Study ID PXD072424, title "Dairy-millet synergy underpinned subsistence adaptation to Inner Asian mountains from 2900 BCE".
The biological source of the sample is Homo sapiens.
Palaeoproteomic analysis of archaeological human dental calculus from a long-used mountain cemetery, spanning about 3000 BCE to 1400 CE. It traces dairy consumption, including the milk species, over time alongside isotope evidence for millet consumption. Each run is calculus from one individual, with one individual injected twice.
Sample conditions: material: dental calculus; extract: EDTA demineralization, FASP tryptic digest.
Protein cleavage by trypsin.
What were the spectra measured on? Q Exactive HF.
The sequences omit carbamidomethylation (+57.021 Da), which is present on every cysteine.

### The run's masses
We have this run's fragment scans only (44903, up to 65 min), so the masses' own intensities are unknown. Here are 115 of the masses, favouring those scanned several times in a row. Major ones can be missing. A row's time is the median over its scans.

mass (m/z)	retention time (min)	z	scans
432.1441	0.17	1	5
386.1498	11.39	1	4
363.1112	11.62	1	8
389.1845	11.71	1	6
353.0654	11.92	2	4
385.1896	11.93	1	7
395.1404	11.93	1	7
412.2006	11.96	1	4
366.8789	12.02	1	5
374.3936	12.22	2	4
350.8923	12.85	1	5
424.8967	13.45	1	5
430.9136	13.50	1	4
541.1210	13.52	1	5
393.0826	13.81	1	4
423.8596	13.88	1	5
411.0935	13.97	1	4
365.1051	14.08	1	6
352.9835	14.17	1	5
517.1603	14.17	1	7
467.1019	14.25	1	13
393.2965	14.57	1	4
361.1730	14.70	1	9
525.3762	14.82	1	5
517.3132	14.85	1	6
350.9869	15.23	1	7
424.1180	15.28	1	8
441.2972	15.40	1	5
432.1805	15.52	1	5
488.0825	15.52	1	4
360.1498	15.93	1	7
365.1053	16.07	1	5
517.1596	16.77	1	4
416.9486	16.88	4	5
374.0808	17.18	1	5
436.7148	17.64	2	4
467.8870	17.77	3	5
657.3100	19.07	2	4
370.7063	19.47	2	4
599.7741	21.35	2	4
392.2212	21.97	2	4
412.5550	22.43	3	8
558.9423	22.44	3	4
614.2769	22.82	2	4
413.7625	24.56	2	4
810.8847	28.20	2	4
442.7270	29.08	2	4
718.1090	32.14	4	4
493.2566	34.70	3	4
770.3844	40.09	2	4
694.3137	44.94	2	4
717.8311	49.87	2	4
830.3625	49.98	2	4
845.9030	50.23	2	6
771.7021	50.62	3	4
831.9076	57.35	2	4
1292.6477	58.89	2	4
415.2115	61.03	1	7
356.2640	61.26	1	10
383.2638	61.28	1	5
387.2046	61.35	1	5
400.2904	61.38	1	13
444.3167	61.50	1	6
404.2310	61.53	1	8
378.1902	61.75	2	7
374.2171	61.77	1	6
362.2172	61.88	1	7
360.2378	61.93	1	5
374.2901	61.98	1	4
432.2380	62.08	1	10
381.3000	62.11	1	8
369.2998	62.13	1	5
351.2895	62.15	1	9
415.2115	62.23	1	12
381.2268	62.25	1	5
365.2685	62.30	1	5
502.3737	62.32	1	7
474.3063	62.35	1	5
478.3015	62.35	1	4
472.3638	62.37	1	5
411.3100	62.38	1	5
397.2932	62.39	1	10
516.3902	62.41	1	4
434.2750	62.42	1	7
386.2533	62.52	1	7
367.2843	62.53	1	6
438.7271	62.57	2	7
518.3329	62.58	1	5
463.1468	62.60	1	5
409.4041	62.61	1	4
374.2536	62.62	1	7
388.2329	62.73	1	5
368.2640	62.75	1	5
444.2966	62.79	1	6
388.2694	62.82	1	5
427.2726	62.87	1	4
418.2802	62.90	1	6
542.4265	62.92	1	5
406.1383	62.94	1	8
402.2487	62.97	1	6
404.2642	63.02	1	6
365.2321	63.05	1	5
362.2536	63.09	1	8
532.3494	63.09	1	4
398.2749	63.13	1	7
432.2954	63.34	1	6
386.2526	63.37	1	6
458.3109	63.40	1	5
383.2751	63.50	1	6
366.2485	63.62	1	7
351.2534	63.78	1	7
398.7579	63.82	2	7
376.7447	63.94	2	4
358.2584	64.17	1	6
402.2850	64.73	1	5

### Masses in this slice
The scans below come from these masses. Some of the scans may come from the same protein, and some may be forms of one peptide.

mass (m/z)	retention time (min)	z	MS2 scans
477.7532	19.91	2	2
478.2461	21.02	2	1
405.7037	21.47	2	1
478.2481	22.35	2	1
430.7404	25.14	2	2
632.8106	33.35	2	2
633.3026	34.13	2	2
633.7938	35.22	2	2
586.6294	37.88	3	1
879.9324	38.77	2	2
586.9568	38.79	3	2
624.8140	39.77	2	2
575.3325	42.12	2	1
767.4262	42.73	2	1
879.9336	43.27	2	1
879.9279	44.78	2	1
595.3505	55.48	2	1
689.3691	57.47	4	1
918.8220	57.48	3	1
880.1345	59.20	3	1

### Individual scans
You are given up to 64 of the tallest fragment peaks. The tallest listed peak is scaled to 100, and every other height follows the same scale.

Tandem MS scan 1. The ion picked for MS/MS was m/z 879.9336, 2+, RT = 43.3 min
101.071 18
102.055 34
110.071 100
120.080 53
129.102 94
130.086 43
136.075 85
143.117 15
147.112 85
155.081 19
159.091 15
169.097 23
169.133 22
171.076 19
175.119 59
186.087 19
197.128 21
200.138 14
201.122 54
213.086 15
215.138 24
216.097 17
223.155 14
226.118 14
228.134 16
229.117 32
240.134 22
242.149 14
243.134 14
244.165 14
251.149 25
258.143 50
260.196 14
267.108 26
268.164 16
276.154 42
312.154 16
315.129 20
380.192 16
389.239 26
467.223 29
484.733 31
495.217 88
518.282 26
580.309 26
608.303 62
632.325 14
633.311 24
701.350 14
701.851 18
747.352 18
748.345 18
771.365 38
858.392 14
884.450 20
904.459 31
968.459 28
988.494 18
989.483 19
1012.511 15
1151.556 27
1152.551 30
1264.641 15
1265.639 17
Best match: N[+0.9840]LEHLYLQNN[+0.9840]EIEK [low, 55%] / N[+0.9840]LEHLYLQN[+0.9840]NEIEK [low, 40%]
The peaks do not settle the modification site.
Protein: Osteomodulin (OMD, Q99983)
Assigned peaks, assuming the first: y1 147.112, y2 276.154, y3 389.239, y4 518.282, y5 633.311, y6 747.352, y8 988.494, y9 1151.556, y10 1264.641, y11++ 701.350, b2 229.117, b4 495.217, b5 608.303, b6 771.365, b7 884.450, b8 1012.511, y1-H2O 129.102, y1-NH3 130.086, y2-H2O 258.143, y7-NH3 858.392, a2 201.122, a4 467.223, a5 580.309, LE-CO internal 215.138, HL-CO internal 223.155, LQ internal 242.149, LE internal 243.134, HL internal 251.149, EH internal 267.108, LEH internal 380.192, imm(Q) 101.071, imm(E) 102.055, imm(H) 110.071, imm(Y) 136.075, y11++ isotope 701.851, y9 isotope 1152.551, y10 isotope 1265.639

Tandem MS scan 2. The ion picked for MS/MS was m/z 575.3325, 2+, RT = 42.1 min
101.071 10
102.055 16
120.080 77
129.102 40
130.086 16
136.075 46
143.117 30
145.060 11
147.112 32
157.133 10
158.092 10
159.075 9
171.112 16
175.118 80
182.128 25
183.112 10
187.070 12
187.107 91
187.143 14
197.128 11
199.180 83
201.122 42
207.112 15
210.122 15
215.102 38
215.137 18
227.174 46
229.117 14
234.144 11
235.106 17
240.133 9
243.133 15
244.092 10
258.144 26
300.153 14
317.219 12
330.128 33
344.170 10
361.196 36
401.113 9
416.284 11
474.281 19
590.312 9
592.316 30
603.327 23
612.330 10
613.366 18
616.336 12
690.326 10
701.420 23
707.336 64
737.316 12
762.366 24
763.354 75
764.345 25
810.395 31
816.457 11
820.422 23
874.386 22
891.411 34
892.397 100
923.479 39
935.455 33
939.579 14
Best match: LLLGYNEISK [very high, 99%]
Protein: Osteomodulin (OMD, Q99983)
Assigned peaks: y1 147.112, y2 234.144, y5 590.312, y7 810.395, y8 923.479, b2 227.174, y1-H2O 129.102, y1-NH3 130.086, a2 199.180, imm(E) 102.055, imm(Y) 136.075

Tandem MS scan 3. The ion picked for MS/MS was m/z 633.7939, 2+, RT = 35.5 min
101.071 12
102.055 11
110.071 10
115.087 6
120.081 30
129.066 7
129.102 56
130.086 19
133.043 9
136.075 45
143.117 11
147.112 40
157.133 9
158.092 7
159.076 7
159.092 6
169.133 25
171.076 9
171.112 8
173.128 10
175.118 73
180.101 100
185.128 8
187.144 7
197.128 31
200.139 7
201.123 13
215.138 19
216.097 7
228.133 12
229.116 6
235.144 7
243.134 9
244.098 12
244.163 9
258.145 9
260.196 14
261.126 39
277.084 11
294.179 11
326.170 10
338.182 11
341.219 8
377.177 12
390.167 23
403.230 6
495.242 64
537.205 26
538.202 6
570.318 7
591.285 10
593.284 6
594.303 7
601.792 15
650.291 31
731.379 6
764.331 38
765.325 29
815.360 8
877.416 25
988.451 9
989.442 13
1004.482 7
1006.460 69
Best match: LM[+15.9949]Q[+0.9840]LNLCSN[+0.9840]R [very high, 99%]
Protein: Osteomodulin (OMD, Q99983)
Assigned peaks: y1 175.118, y3 377.177, y4 537.205, y5 650.291, y6 764.331, y7 877.416, y8 1006.460, b2 261.126, b3 390.167, y1-NH3 158.092, y8-H2O 988.451, b2-CH4SO 197.128, b3-CH4SO 326.170, p-CH4SO++ 601.792, LNL internal 341.219, imm(C(cam)) 133.043

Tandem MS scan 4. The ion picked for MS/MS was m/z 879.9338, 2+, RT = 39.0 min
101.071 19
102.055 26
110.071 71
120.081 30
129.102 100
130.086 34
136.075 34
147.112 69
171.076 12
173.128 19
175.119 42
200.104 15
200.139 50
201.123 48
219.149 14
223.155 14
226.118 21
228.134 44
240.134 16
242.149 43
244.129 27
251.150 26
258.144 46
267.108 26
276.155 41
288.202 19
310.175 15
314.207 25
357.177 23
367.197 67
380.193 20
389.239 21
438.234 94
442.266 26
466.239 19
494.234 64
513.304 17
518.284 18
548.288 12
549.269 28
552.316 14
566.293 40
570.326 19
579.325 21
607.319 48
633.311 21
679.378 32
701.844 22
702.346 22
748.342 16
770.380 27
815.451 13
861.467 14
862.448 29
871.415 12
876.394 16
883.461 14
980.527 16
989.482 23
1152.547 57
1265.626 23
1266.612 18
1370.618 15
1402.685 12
Best match: NLEHLYLQN[+0.9840]N[+0.9840]EIEK [high, 95%]
Protein: Osteomodulin (OMD, Q99983)
Assigned peaks: y1 147.112, y2 276.155, y3 389.239, y4 518.284, y5 633.311, y6 748.342, y7 876.394, y8 989.482, y9 1152.547, y10 1265.626, y11 1402.685, y11++ 701.844, b2 228.134, b3 357.177, b4 494.234, b5 607.319, b6 770.380, b7 883.461, b11 1370.618, y1-H2O 129.102, y1-NH3 130.086, y2-H2O 258.144, a2 200.139, a4 466.239, a5 579.325, p-NH3++ 871.415, HL-CO internal 223.155, LQ internal 242.149, HL internal 251.150, EH internal 267.108, LEH internal 380.193, imm(Q) 101.071, imm(E) 102.055, imm(H) 110.071, imm(Y) 136.075, y11++ isotope 702.346

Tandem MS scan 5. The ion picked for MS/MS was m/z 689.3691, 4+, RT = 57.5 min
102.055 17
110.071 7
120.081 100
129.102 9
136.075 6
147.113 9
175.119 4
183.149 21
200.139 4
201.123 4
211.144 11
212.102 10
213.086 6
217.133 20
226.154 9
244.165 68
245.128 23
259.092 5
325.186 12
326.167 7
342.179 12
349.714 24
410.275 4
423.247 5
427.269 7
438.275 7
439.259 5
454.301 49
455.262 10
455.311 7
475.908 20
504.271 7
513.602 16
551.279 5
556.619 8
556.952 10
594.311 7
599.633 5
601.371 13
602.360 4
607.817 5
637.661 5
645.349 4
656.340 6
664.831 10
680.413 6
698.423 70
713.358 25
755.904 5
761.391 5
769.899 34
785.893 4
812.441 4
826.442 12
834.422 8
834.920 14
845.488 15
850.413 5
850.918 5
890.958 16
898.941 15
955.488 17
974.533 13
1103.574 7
Best match: LPNLLQLHLEHN[+0.9840]N[+0.9840]LEEFPFPLPK [very low, 30%] / LPNLLQ[+0.9840]LHLEHNN[+0.9840]LEEFPFPLPK [very low, 25%] / LPNLLQ[+0.9840]LHLEHN[+0.9840]NLEEFPFPLPK [very low, 25%] / LPN[+0.9840]LLQLHLEHNN[+0.9840]LEEFPFPLPK [very low, 5%]
The peaks do not settle the modification site.
Protein: Osteomodulin (OMD, Q99983), if the peptide is right
Assigned peaks, assuming the first: y1 147.113, y2 244.165, y4 454.301, y5 601.371, y6 698.423, y6++ 349.714, y7 845.488, y7++ 423.247, y8 974.533, y9 1103.574, b2 211.144, b3 325.186, b4 438.275, b13++ 769.899, b13+++ 513.602, b14++ 826.442, b15++ 890.958, b15+++ 594.311, b16++ 955.488, y1-H2O 129.102, y2-H2O 226.154, b13-NH3++ 761.391, a2 183.149, a4 410.275, PN internal 212.102, FP-CO internal 217.133, FP internal 245.128, EE internal 259.092, PFP internal 342.179, PFPL internal 455.262, imm(E) 102.055, imm(H) 110.071, imm(F) 120.081

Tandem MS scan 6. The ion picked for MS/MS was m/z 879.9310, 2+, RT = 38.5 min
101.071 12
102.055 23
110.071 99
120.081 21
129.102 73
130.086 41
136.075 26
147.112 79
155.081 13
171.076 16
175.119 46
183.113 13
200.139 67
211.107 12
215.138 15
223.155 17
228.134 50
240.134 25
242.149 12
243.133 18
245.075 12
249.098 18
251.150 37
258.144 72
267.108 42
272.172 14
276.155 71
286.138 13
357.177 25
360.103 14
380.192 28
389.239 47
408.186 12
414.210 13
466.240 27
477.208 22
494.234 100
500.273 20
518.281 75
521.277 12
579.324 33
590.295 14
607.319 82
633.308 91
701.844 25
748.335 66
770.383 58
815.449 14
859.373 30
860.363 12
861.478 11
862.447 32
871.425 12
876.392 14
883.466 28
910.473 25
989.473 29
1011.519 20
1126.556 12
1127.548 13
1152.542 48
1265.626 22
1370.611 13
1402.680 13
Same precursor as scan 4. Recurring here: that scan's y5, y6, y7, y8, y9, y10, y11 and y11++.
Best match: NLEHLYLQN[+0.9840]N[+0.9840]EIEK [very high, 99%]
Protein: Osteomodulin (OMD, Q99983)
Assigned peaks: y1 147.112, y2 276.155, y3 389.239, y4 518.281, y5 633.308, y6 748.335, y7 876.392, y8 989.473, y9 1152.542, y10 1265.626, y11 1402.680, y11++ 701.844, b2 228.134, b3 357.177, b4 494.234, b5 607.319, b6 770.383, b7 883.466, b8 1011.519, b9 1126.556, b11 1370.611, y1-H2O 129.102, y1-NH3 130.086, y2-H2O 258.144, y4-H2O 500.273, y7-NH3 859.373, b2-NH3 211.107, b4-NH3 477.208, b5-NH3 590.295, a2 200.139, a4 466.240, a5 579.324, LE-CO internal 215.138, HL-CO internal 223.155, LQ internal 242.149, LE internal 243.133, N[+0.9840]E internal 245.075, EH-H2O internal 249.098, HL internal 251.150, EH internal 267.108, N[+0.9840]N[+0.9840]E internal 360.103, LEH internal 380.192, HLY internal 414.210, imm(Q) 101.071, imm(E) 102.055, imm(H) 110.071, imm(Y) 136.075

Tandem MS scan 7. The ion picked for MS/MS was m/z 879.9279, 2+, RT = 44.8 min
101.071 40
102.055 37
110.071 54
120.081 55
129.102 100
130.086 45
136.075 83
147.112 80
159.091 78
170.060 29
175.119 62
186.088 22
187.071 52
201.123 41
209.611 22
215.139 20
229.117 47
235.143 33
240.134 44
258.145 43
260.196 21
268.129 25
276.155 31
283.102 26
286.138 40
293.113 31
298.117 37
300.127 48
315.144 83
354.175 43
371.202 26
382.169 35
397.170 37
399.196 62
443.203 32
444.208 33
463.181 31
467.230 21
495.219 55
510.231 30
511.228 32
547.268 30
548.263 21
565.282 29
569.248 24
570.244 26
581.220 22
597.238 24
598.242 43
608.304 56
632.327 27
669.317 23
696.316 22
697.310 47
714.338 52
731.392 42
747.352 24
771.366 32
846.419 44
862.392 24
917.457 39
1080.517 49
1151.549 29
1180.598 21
Best match: N[+0.9840]LEHLYLQN[+0.9840]NEIEK [high, 90%]
Protein: Osteomodulin (OMD, Q99983)
Assigned peaks: y1 147.112, y2 276.155, y5 632.327, y6 747.352, y9 1151.549, b2 229.117, b4 495.219, b5 608.304, b6 771.366, y1-H2O 129.102, y1-NH3 130.086, y2-H2O 258.145, a2 201.123, imm(Q) 101.071, imm(E) 102.055, imm(H) 110.071, imm(Y) 136.075

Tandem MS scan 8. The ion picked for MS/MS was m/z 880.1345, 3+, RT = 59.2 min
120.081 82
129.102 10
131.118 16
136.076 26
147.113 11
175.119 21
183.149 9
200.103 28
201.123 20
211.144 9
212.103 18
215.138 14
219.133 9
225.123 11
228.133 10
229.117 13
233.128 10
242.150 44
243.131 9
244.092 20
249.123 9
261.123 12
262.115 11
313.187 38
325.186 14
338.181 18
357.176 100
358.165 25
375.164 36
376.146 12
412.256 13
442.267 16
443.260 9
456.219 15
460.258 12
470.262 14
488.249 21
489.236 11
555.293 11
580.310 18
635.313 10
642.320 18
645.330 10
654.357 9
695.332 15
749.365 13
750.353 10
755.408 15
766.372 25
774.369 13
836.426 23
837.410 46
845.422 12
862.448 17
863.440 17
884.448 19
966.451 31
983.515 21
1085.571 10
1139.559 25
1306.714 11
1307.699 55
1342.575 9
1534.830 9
Best match: LQDIPYNIFNLPNIVELSVGHN[+0.9840]K [high, 95%]
Protein: Osteomodulin (OMD, Q99983)
Assigned peaks: y1 147.113, y3++ 200.103, y4 456.219, y5 555.293, y6 642.320, y7 755.408, y8 884.448, y9 983.515, y12 1307.699, y12++ 654.357, y14 1534.830, b2 242.150, b3 357.176, b4 470.262, y1-H2O 129.102, b2-NH3 225.123, a4 442.267, NLP internal 325.186, PYN internal 375.164, IPYN internal 488.249, DIPY internal 489.236, PYNIFN internal 749.365, imm(F) 120.081, imm(Y) 136.076

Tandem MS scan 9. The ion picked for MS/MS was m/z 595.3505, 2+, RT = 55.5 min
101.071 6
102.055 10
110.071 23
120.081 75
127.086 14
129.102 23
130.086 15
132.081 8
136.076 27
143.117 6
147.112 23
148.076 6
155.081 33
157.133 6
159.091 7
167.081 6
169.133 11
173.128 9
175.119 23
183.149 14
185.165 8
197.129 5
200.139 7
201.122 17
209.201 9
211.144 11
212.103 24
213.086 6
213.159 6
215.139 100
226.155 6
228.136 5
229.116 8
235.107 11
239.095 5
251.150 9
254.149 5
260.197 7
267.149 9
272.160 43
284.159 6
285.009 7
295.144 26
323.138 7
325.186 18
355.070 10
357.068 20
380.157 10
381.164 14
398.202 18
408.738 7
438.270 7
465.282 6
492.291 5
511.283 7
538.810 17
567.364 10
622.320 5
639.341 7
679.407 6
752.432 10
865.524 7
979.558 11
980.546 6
Best match: LPNLLQLHLE [very high, 99%]
Protein: Osteomodulin (OMD, Q99983)
Assigned peaks: y3 398.202, y4 511.283, y5 639.341, y6 752.432, y7 865.524, y8 979.558, y9++ 538.810, b2 211.144, b3 325.186, b4 438.270, b6 679.407, b8++ 465.282, y5-NH3 622.320, a2 183.149, imm(Q) 101.071, imm(E) 102.055, imm(H) 110.071

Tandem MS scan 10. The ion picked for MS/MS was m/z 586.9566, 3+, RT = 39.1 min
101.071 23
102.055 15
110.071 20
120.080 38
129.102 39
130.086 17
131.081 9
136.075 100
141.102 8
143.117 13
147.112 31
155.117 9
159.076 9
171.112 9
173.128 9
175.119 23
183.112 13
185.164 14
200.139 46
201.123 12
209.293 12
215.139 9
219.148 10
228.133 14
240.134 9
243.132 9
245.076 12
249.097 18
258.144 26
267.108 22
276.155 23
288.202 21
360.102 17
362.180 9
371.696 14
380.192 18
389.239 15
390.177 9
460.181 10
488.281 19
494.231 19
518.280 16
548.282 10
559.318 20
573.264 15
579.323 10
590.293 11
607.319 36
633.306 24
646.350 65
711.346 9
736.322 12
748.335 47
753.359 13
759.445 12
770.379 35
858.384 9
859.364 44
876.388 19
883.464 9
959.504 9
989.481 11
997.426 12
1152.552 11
Same neutral mass as scan 6, at another charge. Shared peaks include scan 6's y2, y3, y4, y5, y6, y7, y8 and y9.
Best match: NLEHLYLQN[+0.9840]N[+0.9840]EIEK [very high, 99%]
Protein: Osteomodulin (OMD, Q99983)
Assigned peaks: y1 147.112, y2 276.155, y3 389.239, y4 518.280, y5 633.306, y6 748.335, y7 876.388, y8 989.481, y9 1152.552, b2 228.133, b4 494.231, b5 607.319, b6 770.379, b7 883.464, y1-H2O 129.102, y1-NH3 130.086, y2-H2O 258.144, y7-H2O 858.384, y7-NH3 859.364, b5-NH3 590.293, b6-NH3 753.359, a2 200.139, a5 579.323, LE-CO internal 215.139, LE internal 243.132, N[+0.9840]E internal 245.076, EH-H2O internal 249.097, EH internal 267.108, N[+0.9840]N[+0.9840]E internal 360.102, LEH-H2O internal 362.180, LEH internal 380.192, imm(Q) 101.071, imm(E) 102.055, imm(H) 110.071, imm(Y) 136.075

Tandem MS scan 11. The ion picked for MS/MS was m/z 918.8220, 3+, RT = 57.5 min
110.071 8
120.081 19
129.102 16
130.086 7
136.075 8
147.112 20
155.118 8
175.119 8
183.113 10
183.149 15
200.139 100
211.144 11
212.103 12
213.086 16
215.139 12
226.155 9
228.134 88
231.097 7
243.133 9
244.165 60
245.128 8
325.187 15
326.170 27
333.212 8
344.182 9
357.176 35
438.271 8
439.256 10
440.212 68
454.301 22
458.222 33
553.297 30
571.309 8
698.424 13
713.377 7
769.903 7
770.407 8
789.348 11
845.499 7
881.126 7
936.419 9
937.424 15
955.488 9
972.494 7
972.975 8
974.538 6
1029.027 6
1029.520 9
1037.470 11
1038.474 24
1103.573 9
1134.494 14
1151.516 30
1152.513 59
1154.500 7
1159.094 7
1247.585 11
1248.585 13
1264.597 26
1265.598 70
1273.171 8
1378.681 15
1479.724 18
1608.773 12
Best match: LPNLLQLHLEHN[+0.9840]N[+0.9840]LEEFPFPLPK [very low, 35%] / LPNLLQ[+0.9840]LHLEHN[+0.9840]NLEEFPFPLPK [very low, 30%] / LPNLLQ[+0.9840]LHLEHNN[+0.9840]LEEFPFPLPK [very low, 25%]
The peaks do not settle the modification site.
Protein: Osteomodulin (OMD, Q99983)
Assigned peaks, assuming the first: y1 147.112, y2 244.165, y4 454.301, y6 698.424, y7 845.499, y8 974.538, y9 1103.573, y19++ 1159.094, y22+++ 881.126, b2 211.144, b3 325.187, b4 438.271, b13++ 769.903, b16++ 955.488, b17++ 1029.027, y1-H2O 129.102, y1-NH3 130.086, y2-H2O 226.155, y16-H2O++ 972.975, y17-H2O++ 1029.520, a2 183.149, imm(H) 110.071, imm(F) 120.081, b13++ isotope 770.407

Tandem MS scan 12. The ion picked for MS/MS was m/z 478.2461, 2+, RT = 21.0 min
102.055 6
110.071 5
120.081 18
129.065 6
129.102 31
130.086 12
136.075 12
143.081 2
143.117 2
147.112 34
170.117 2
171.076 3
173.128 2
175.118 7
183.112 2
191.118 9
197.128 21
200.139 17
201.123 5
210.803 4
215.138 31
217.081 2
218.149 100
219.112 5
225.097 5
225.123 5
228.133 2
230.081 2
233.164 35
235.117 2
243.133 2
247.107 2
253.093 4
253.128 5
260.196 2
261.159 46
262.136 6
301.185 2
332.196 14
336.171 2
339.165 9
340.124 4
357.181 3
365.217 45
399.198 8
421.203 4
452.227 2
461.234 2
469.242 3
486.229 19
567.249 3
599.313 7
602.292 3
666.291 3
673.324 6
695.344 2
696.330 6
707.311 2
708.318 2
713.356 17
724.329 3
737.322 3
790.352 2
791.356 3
Best match: EINLSHN[+0.9840]K [very high, 99%]
Protein: Osteomodulin (OMD, Q99983)
Assigned peaks: y1 147.112, y2 262.136, y3 399.198, y4 486.229, y5 599.313, y6 713.356, b2 243.133, y1-H2O 129.102, y1-NH3 130.086, y6-H2O 695.344, y6-NH3 696.330, b2-H2O 225.123, b3-H2O 339.165, a1 102.055, a2 215.138, p-H2O++ 469.242, SHN[+0.9840] internal 340.124, NLSH internal 452.227, imm(H) 110.071

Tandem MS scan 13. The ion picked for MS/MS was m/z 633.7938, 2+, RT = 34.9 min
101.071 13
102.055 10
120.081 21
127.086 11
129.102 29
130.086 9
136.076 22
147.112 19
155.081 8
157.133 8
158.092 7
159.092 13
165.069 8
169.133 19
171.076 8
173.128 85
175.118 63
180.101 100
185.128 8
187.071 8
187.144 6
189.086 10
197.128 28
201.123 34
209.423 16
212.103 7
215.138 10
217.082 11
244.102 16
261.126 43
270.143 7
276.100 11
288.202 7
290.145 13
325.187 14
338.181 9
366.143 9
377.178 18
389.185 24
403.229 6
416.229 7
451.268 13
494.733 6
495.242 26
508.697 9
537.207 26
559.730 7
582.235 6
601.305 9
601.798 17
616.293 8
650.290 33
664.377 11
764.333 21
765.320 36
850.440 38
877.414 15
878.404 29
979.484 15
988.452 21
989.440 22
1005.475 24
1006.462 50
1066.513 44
The same precursor as scan 3. A modification may sit on another residue here, which would move the fragments between the two sites. The peaks in common include scan 3's b2, y1, y3, y4, y5 and y8.
Best match: LM[+15.9949]QLN[+0.9840]LCSN[+0.9840]R [very high, 98%]
Protein: Osteomodulin (OMD, Q99983)
Assigned peaks: y1 175.118, y2 290.145, y3 377.178, y4 537.207, y5 650.290, y6 765.320, y7 878.404, y8 1006.462, b2 261.126, b3 389.185, y1-NH3 158.092, y8-H2O 988.452, y8-NH3 989.440, y8-H2O++ 494.733, b2-CH4SO 197.128, b3-CH4SO 325.187, p-CH4SO++ 601.798, imm(Q) 101.071

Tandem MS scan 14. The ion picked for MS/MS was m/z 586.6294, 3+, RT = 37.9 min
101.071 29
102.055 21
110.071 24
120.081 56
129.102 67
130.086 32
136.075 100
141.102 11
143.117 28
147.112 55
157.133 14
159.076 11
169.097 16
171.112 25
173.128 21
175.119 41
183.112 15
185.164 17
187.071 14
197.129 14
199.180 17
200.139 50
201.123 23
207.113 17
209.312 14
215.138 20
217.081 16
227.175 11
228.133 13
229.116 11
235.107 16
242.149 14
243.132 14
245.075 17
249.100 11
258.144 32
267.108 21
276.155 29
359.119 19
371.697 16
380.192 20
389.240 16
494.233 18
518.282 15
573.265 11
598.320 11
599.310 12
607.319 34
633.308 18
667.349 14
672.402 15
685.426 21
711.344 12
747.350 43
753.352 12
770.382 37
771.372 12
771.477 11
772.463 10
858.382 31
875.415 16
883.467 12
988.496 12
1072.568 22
Against scan 7, this peptide measures about 0.97 Da lighter. Recurring here: scan 7's y1, y2 and y6. Moved by the same mass: that scan's b4 to 494.233, b5 to 607.319, b6 to 770.382.
Best match: NLEHLYLQNN[+0.9840]EIEK [very high, 98%]
Protein: Osteomodulin (OMD, Q99983)
Assigned peaks: y1 147.112, y2 276.155, y3 389.240, y4 518.282, y5 633.308, y6 747.350, y7 875.415, y8 988.496, b2 228.133, b4 494.233, b5 607.319, b6 770.382, b7 883.467, y1-H2O 129.102, y1-NH3 130.086, y2-H2O 258.144, y7-NH3 858.382, b6-NH3 753.352, a2 200.139, LE-CO internal 215.138, N[+0.9840]E-CO internal 217.081, LQ internal 242.149, LE internal 243.132, N[+0.9840]E internal 245.075, EH-H2O internal 249.100, EH internal 267.108, NN[+0.9840]E internal 359.119, LEH internal 380.192, imm(Q) 101.071, imm(E) 102.055, imm(H) 110.071, imm(Y) 136.075

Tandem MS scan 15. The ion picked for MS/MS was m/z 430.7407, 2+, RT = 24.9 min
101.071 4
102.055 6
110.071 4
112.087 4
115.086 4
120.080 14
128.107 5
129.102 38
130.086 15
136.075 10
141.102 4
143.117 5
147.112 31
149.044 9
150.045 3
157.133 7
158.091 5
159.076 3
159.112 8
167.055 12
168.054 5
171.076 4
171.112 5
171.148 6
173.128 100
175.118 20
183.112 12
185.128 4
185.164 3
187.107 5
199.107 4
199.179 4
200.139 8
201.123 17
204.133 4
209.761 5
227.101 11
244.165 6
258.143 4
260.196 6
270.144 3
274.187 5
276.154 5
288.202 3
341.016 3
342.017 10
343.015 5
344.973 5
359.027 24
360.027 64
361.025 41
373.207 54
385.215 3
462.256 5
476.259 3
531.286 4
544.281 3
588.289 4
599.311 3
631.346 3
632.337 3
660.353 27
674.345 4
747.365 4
Best match: SISSIPEK [high, 95%]
Protein: Osteomodulin (OMD, Q99983)
Assigned peaks: y1 147.112, y2 276.154, y3 373.207, y6 660.353, b2 201.123, y1-H2O 129.102, y1-NH3 130.086, y2-H2O 258.143, b2-H2O 183.112, b3-H2O 270.144, a2 173.128, imm(E) 102.055

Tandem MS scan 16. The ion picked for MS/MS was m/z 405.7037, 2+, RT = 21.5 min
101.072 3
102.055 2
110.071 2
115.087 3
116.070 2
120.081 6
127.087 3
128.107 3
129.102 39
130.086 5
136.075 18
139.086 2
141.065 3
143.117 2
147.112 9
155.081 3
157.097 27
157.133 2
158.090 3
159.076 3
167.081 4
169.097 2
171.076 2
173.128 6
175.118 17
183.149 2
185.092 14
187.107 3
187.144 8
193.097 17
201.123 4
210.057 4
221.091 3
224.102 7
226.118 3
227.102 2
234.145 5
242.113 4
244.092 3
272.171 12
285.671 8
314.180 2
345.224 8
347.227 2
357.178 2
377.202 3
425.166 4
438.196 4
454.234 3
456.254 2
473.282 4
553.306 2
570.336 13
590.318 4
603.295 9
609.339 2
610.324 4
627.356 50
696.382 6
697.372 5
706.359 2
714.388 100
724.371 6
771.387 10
Best match: GYNEISK [very low, 25%]
Protein: Osteomodulin (OMD, Q99983), if the peptide is right
Assigned peaks: y1 147.112, y2 234.145, y3 347.227, y5 590.318, b2 221.091, y1-H2O 129.102, y1-NH3 130.086, a2 193.097, imm(E) 102.055, imm(Y) 136.075

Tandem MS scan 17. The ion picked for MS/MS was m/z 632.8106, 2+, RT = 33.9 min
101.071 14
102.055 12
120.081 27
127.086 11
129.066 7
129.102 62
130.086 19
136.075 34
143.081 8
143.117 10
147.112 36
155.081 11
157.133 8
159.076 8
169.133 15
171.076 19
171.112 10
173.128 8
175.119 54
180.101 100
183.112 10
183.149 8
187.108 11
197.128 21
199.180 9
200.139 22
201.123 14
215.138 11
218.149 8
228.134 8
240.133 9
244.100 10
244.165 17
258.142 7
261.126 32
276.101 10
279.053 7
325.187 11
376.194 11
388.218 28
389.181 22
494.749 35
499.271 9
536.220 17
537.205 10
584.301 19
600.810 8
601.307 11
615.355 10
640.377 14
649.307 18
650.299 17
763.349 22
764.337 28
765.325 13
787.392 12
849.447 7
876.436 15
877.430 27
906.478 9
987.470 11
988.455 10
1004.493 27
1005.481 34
Relative to scan 13, the neutral mass is about 1.97 Da lighter. The peaks in common include that scan's b2, b3 and y1. Shifted by that mass: that scan's y6 to 763.349, y7 to 876.436, y8 to 1004.493.
Best match: LM[+15.9949]QLNLCSNR [very high, 99%]
Protein: Osteomodulin (OMD, Q99983)
Assigned peaks: y1 175.119, y3 376.194, y4 536.220, y5 649.307, y6 763.349, y7 876.436, y8 1004.493, b2 261.126, b3 389.181, y8-NH3 987.470, b2-CH4SO 197.128, b3-CH4SO 325.187, p-CH4SO++ 600.810, imm(Q) 101.071, p-CH4SO++ isotope 601.307

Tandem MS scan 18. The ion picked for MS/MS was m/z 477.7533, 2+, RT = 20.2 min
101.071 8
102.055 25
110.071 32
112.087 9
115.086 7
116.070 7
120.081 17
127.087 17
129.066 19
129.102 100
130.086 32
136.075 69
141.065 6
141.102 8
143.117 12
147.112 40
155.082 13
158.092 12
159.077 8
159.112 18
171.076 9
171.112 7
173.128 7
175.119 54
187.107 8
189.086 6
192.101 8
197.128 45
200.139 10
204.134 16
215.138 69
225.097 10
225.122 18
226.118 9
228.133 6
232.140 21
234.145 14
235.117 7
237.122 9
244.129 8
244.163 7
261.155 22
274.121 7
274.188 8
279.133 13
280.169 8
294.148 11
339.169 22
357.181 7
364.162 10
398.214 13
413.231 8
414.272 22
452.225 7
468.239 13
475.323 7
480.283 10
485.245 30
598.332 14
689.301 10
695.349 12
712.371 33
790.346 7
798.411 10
Compared with scan 12, the neutral mass is about 0.99 Da lighter. The peaks in common include scan 12's y1. Shifted by that mass: scan 12's y2 to 261.155, y3 to 398.214, y4 to 485.245, y5 to 598.332, y6 to 712.371.
Best match: EINLSHNK [very high, 99%]
Protein: Osteomodulin (OMD, Q99983)
Assigned peaks: y1 147.112, y2 261.155, y3 398.214, y4 485.245, y5 598.332, y6 712.371, y7++ 413.231, y1-H2O 129.102, y1-NH3 130.086, y2-NH3 244.129, y6-NH3 695.349, b2-H2O 225.122, b3-H2O 339.169, a1 102.055, a2 215.138, NLSH internal 452.225, imm(H) 110.071

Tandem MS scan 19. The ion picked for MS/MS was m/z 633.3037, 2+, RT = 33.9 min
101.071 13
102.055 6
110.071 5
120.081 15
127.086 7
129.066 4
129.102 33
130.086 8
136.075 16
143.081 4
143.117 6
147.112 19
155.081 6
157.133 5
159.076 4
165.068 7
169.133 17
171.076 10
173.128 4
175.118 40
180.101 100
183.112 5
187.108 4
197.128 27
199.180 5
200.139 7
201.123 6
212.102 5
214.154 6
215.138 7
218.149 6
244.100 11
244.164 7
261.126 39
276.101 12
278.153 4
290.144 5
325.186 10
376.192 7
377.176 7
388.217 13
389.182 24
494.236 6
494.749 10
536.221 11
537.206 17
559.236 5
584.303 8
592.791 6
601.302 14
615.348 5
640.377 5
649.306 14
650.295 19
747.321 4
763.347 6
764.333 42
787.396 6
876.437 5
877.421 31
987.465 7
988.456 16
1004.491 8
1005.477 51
Against scan 13, this peptide measures about 0.98 Da lighter. Shared peaks include that scan's b2, b3, y1, y2, y3, y4 and y5. Moved by the same mass: that scan's y6 to 764.333, y7 to 877.421, y8 to 1005.477.
Best match: LM[+15.9949]QLNLCSN[+0.9840]R [high, 95%]
Protein: Osteomodulin (OMD, Q99983)
Assigned peaks: y1 175.118, y2 290.144, y3 377.176, y4 537.206, y5 650.295, y6 764.333, y7 877.421, y8 1005.477, b2 261.126, b3 389.182, y8-H2O 987.465, y8-NH3 988.456, y8-H2O++ 494.236, b2-CH4SO 197.128, b3-CH4SO 325.186, p-CH4SO++ 601.302, imm(Q) 101.071

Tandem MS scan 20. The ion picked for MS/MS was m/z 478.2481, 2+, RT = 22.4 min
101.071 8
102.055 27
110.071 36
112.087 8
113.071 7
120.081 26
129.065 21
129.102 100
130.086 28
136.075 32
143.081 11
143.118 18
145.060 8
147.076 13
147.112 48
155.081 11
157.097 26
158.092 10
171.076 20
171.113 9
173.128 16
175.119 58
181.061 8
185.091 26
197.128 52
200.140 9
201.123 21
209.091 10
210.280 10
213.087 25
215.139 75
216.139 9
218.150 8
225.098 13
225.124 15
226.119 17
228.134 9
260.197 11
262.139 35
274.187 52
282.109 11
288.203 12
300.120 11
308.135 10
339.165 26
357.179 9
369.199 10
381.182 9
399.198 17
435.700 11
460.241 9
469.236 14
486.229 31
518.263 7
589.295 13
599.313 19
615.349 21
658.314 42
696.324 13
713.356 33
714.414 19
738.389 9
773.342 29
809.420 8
The same precursor as scan 12. Shared peaks include scan 12's y1, y2, y3, y4, y5 and y6.
Best match: EINLSHN[+0.9840]K [very high, 99%]
Protein: Osteomodulin (OMD, Q99983)
Assigned peaks: y1 147.112, y2 262.139, y3 399.198, y4 486.229, y5 599.313, y6 713.356, b3 357.179, y1-H2O 129.102, y1-NH3 130.086, y6-NH3 696.324, y7-NH3 809.420, b2-H2O 225.124, b3-H2O 339.165, a1 102.055, a2 215.139, p-H2O++ 469.236, imm(H) 110.071

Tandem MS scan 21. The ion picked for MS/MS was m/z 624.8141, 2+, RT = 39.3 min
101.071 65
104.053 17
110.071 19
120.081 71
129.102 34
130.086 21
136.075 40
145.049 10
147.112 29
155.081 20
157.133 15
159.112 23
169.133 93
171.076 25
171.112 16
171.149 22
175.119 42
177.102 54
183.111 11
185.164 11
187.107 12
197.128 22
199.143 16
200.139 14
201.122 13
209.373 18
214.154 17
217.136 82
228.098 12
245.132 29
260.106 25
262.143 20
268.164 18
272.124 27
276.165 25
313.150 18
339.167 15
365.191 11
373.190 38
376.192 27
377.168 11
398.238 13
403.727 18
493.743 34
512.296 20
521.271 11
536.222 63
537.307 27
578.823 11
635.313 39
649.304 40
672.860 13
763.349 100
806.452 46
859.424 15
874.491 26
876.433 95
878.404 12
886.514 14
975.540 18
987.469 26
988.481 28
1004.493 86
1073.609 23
Against scan 17, this peptide measures about 15.99 Da lighter. Shared peaks include that scan's y1, y3, y4, y5, y6, y7 and y8. Shifted by that mass: that scan's b2 to 245.132, b3 to 373.190.
Best match: LMQLNLCSNR [very high, 99%]
Protein: Osteomodulin (OMD, Q99983)
Assigned peaks: y1 175.119, y3 376.192, y4 536.222, y5 649.304, y6 763.349, y7 876.433, y8 1004.493, b2 245.132, b3 373.190, y8-NH3 987.469, y8-H2O++ 493.743, a2 217.136, imm(Q) 101.071, imm(M) 104.053

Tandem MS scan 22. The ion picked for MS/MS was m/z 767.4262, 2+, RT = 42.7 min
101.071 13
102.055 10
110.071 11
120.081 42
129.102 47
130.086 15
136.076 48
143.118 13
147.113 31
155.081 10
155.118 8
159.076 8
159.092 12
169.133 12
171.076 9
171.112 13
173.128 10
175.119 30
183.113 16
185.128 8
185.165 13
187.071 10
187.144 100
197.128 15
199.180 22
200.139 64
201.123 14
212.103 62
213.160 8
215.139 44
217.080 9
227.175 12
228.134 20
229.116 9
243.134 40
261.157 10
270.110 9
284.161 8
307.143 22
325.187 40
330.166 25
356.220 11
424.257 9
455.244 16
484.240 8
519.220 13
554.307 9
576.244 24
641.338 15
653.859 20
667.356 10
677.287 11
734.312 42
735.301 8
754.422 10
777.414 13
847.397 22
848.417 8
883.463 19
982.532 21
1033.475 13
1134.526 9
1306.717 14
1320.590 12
Best match: NLPNIVELSVGHNK [very high, 98%]
Protein: Osteomodulin (OMD, Q99983)
Assigned peaks: y1 147.113, y2 261.157, y5 554.307, y6 641.338, y7 754.422, y8 883.463, y9 982.532, y12 1306.717, y12++ 653.859, b2 228.134, b3 325.187, y1-H2O 129.102, y1-NH3 130.086, a2 200.139, ELS internal 330.166, PNIV internal 424.257, imm(E) 102.055, imm(H) 110.071

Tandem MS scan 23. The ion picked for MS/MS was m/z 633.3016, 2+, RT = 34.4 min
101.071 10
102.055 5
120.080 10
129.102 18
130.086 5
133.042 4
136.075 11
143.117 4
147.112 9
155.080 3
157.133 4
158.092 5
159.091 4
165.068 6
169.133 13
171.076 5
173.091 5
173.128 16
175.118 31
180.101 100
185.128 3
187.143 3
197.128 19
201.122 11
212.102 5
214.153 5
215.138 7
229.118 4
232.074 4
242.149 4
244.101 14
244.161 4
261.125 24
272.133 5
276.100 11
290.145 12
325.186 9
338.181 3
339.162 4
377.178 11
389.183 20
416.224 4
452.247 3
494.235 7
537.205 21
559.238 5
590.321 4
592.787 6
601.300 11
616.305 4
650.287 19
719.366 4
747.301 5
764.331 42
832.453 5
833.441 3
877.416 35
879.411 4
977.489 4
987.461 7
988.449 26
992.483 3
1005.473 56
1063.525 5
Same precursor as scan 19. The peaks in common include scan 19's y1, y2, y3, y4, y5, y6, y7 and y8.
Best match: LM[+15.9949]QLNLCSN[+0.9840]R [very high, 99%]
Protein: Osteomodulin (OMD, Q99983)
Assigned peaks: y1 175.118, y2 290.145, y3 377.178, y4 537.205, y5 650.287, y6 764.331, y7 877.416, y8 1005.473, b2 261.125, b3 389.183, b5 616.305, y1-NH3 158.092, y2-H2O 272.133, y6-NH3 747.301, y8-H2O 987.461, y8-NH3 988.449, y8-H2O++ 494.235, b2-CH4SO 197.128, b3-CH4SO 325.186, p-CH4SO++ 601.300, QL-CO internal 214.153, QL internal 242.149, M[+15.9949]Q internal 276.100, imm(Q) 101.071, imm(C(cam)) 133.042

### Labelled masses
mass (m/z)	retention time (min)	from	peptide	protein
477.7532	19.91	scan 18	EINLSHNK	OMD
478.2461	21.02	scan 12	EINLSHN[+0.9840]K	OMD
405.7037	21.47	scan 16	GYNEISK (only a guess)	OMD, if the peptide is right
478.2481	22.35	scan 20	EINLSHN[+0.9840]K	OMD
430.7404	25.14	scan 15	SISSIPEK	OMD
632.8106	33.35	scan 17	LM[+15.9949]QLNLCSNR	OMD
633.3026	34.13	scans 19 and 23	LM[+15.9949]QLNLCSN[+0.9840]R	OMD
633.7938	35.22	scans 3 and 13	LM[+15.9949]Q[+0.9840]LNLCSN[+0.9840]R	OMD
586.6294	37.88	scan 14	NLEHLYLQNN[+0.9840]EIEK	OMD
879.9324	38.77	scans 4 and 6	NLEHLYLQN[+0.9840]N[+0.9840]EIEK	OMD
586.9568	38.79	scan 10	NLEHLYLQN[+0.9840]N[+0.9840]EIEK	OMD
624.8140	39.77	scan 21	LMQLNLCSNR	OMD
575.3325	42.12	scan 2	LLLGYNEISK	OMD
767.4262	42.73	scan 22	NLPNIVELSVGHNK	OMD
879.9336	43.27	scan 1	N[+0.9840]LEHLYLQNN[+0.9840]EIEK (site uncertain)	OMD
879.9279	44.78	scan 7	N[+0.9840]LEHLYLQN[+0.9840]NEIEK	OMD
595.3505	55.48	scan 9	LPNLLQLHLE	OMD
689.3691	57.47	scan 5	LPNLLQLHLEHN[+0.9840]N[+0.9840]LEEFPFPLPK (only a guess)	OMD, if the peptide is right
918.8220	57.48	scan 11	LPNLLQLHLEHN[+0.9840]N[+0.9840]LEEFPFPLPK (site uncertain)	OMD
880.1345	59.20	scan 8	LQDIPYNIFNLPNIVELSVGHN[+0.9840]K	OMD

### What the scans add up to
- Scans 1, 2, 3, 4, 6, 7, 8, 9, 10, 11, 12, 13, 14, 15, 17, 18, 19, 20, 21, 22 and 23: 9 peptides of Osteomodulin (OMD, Q99983). These scans cover residues 119-126, 140-162, 167-176, 214-223, 244-251, 269-291 and 301-314 of its 421 residues. Scans 5 and 16 may belong here too.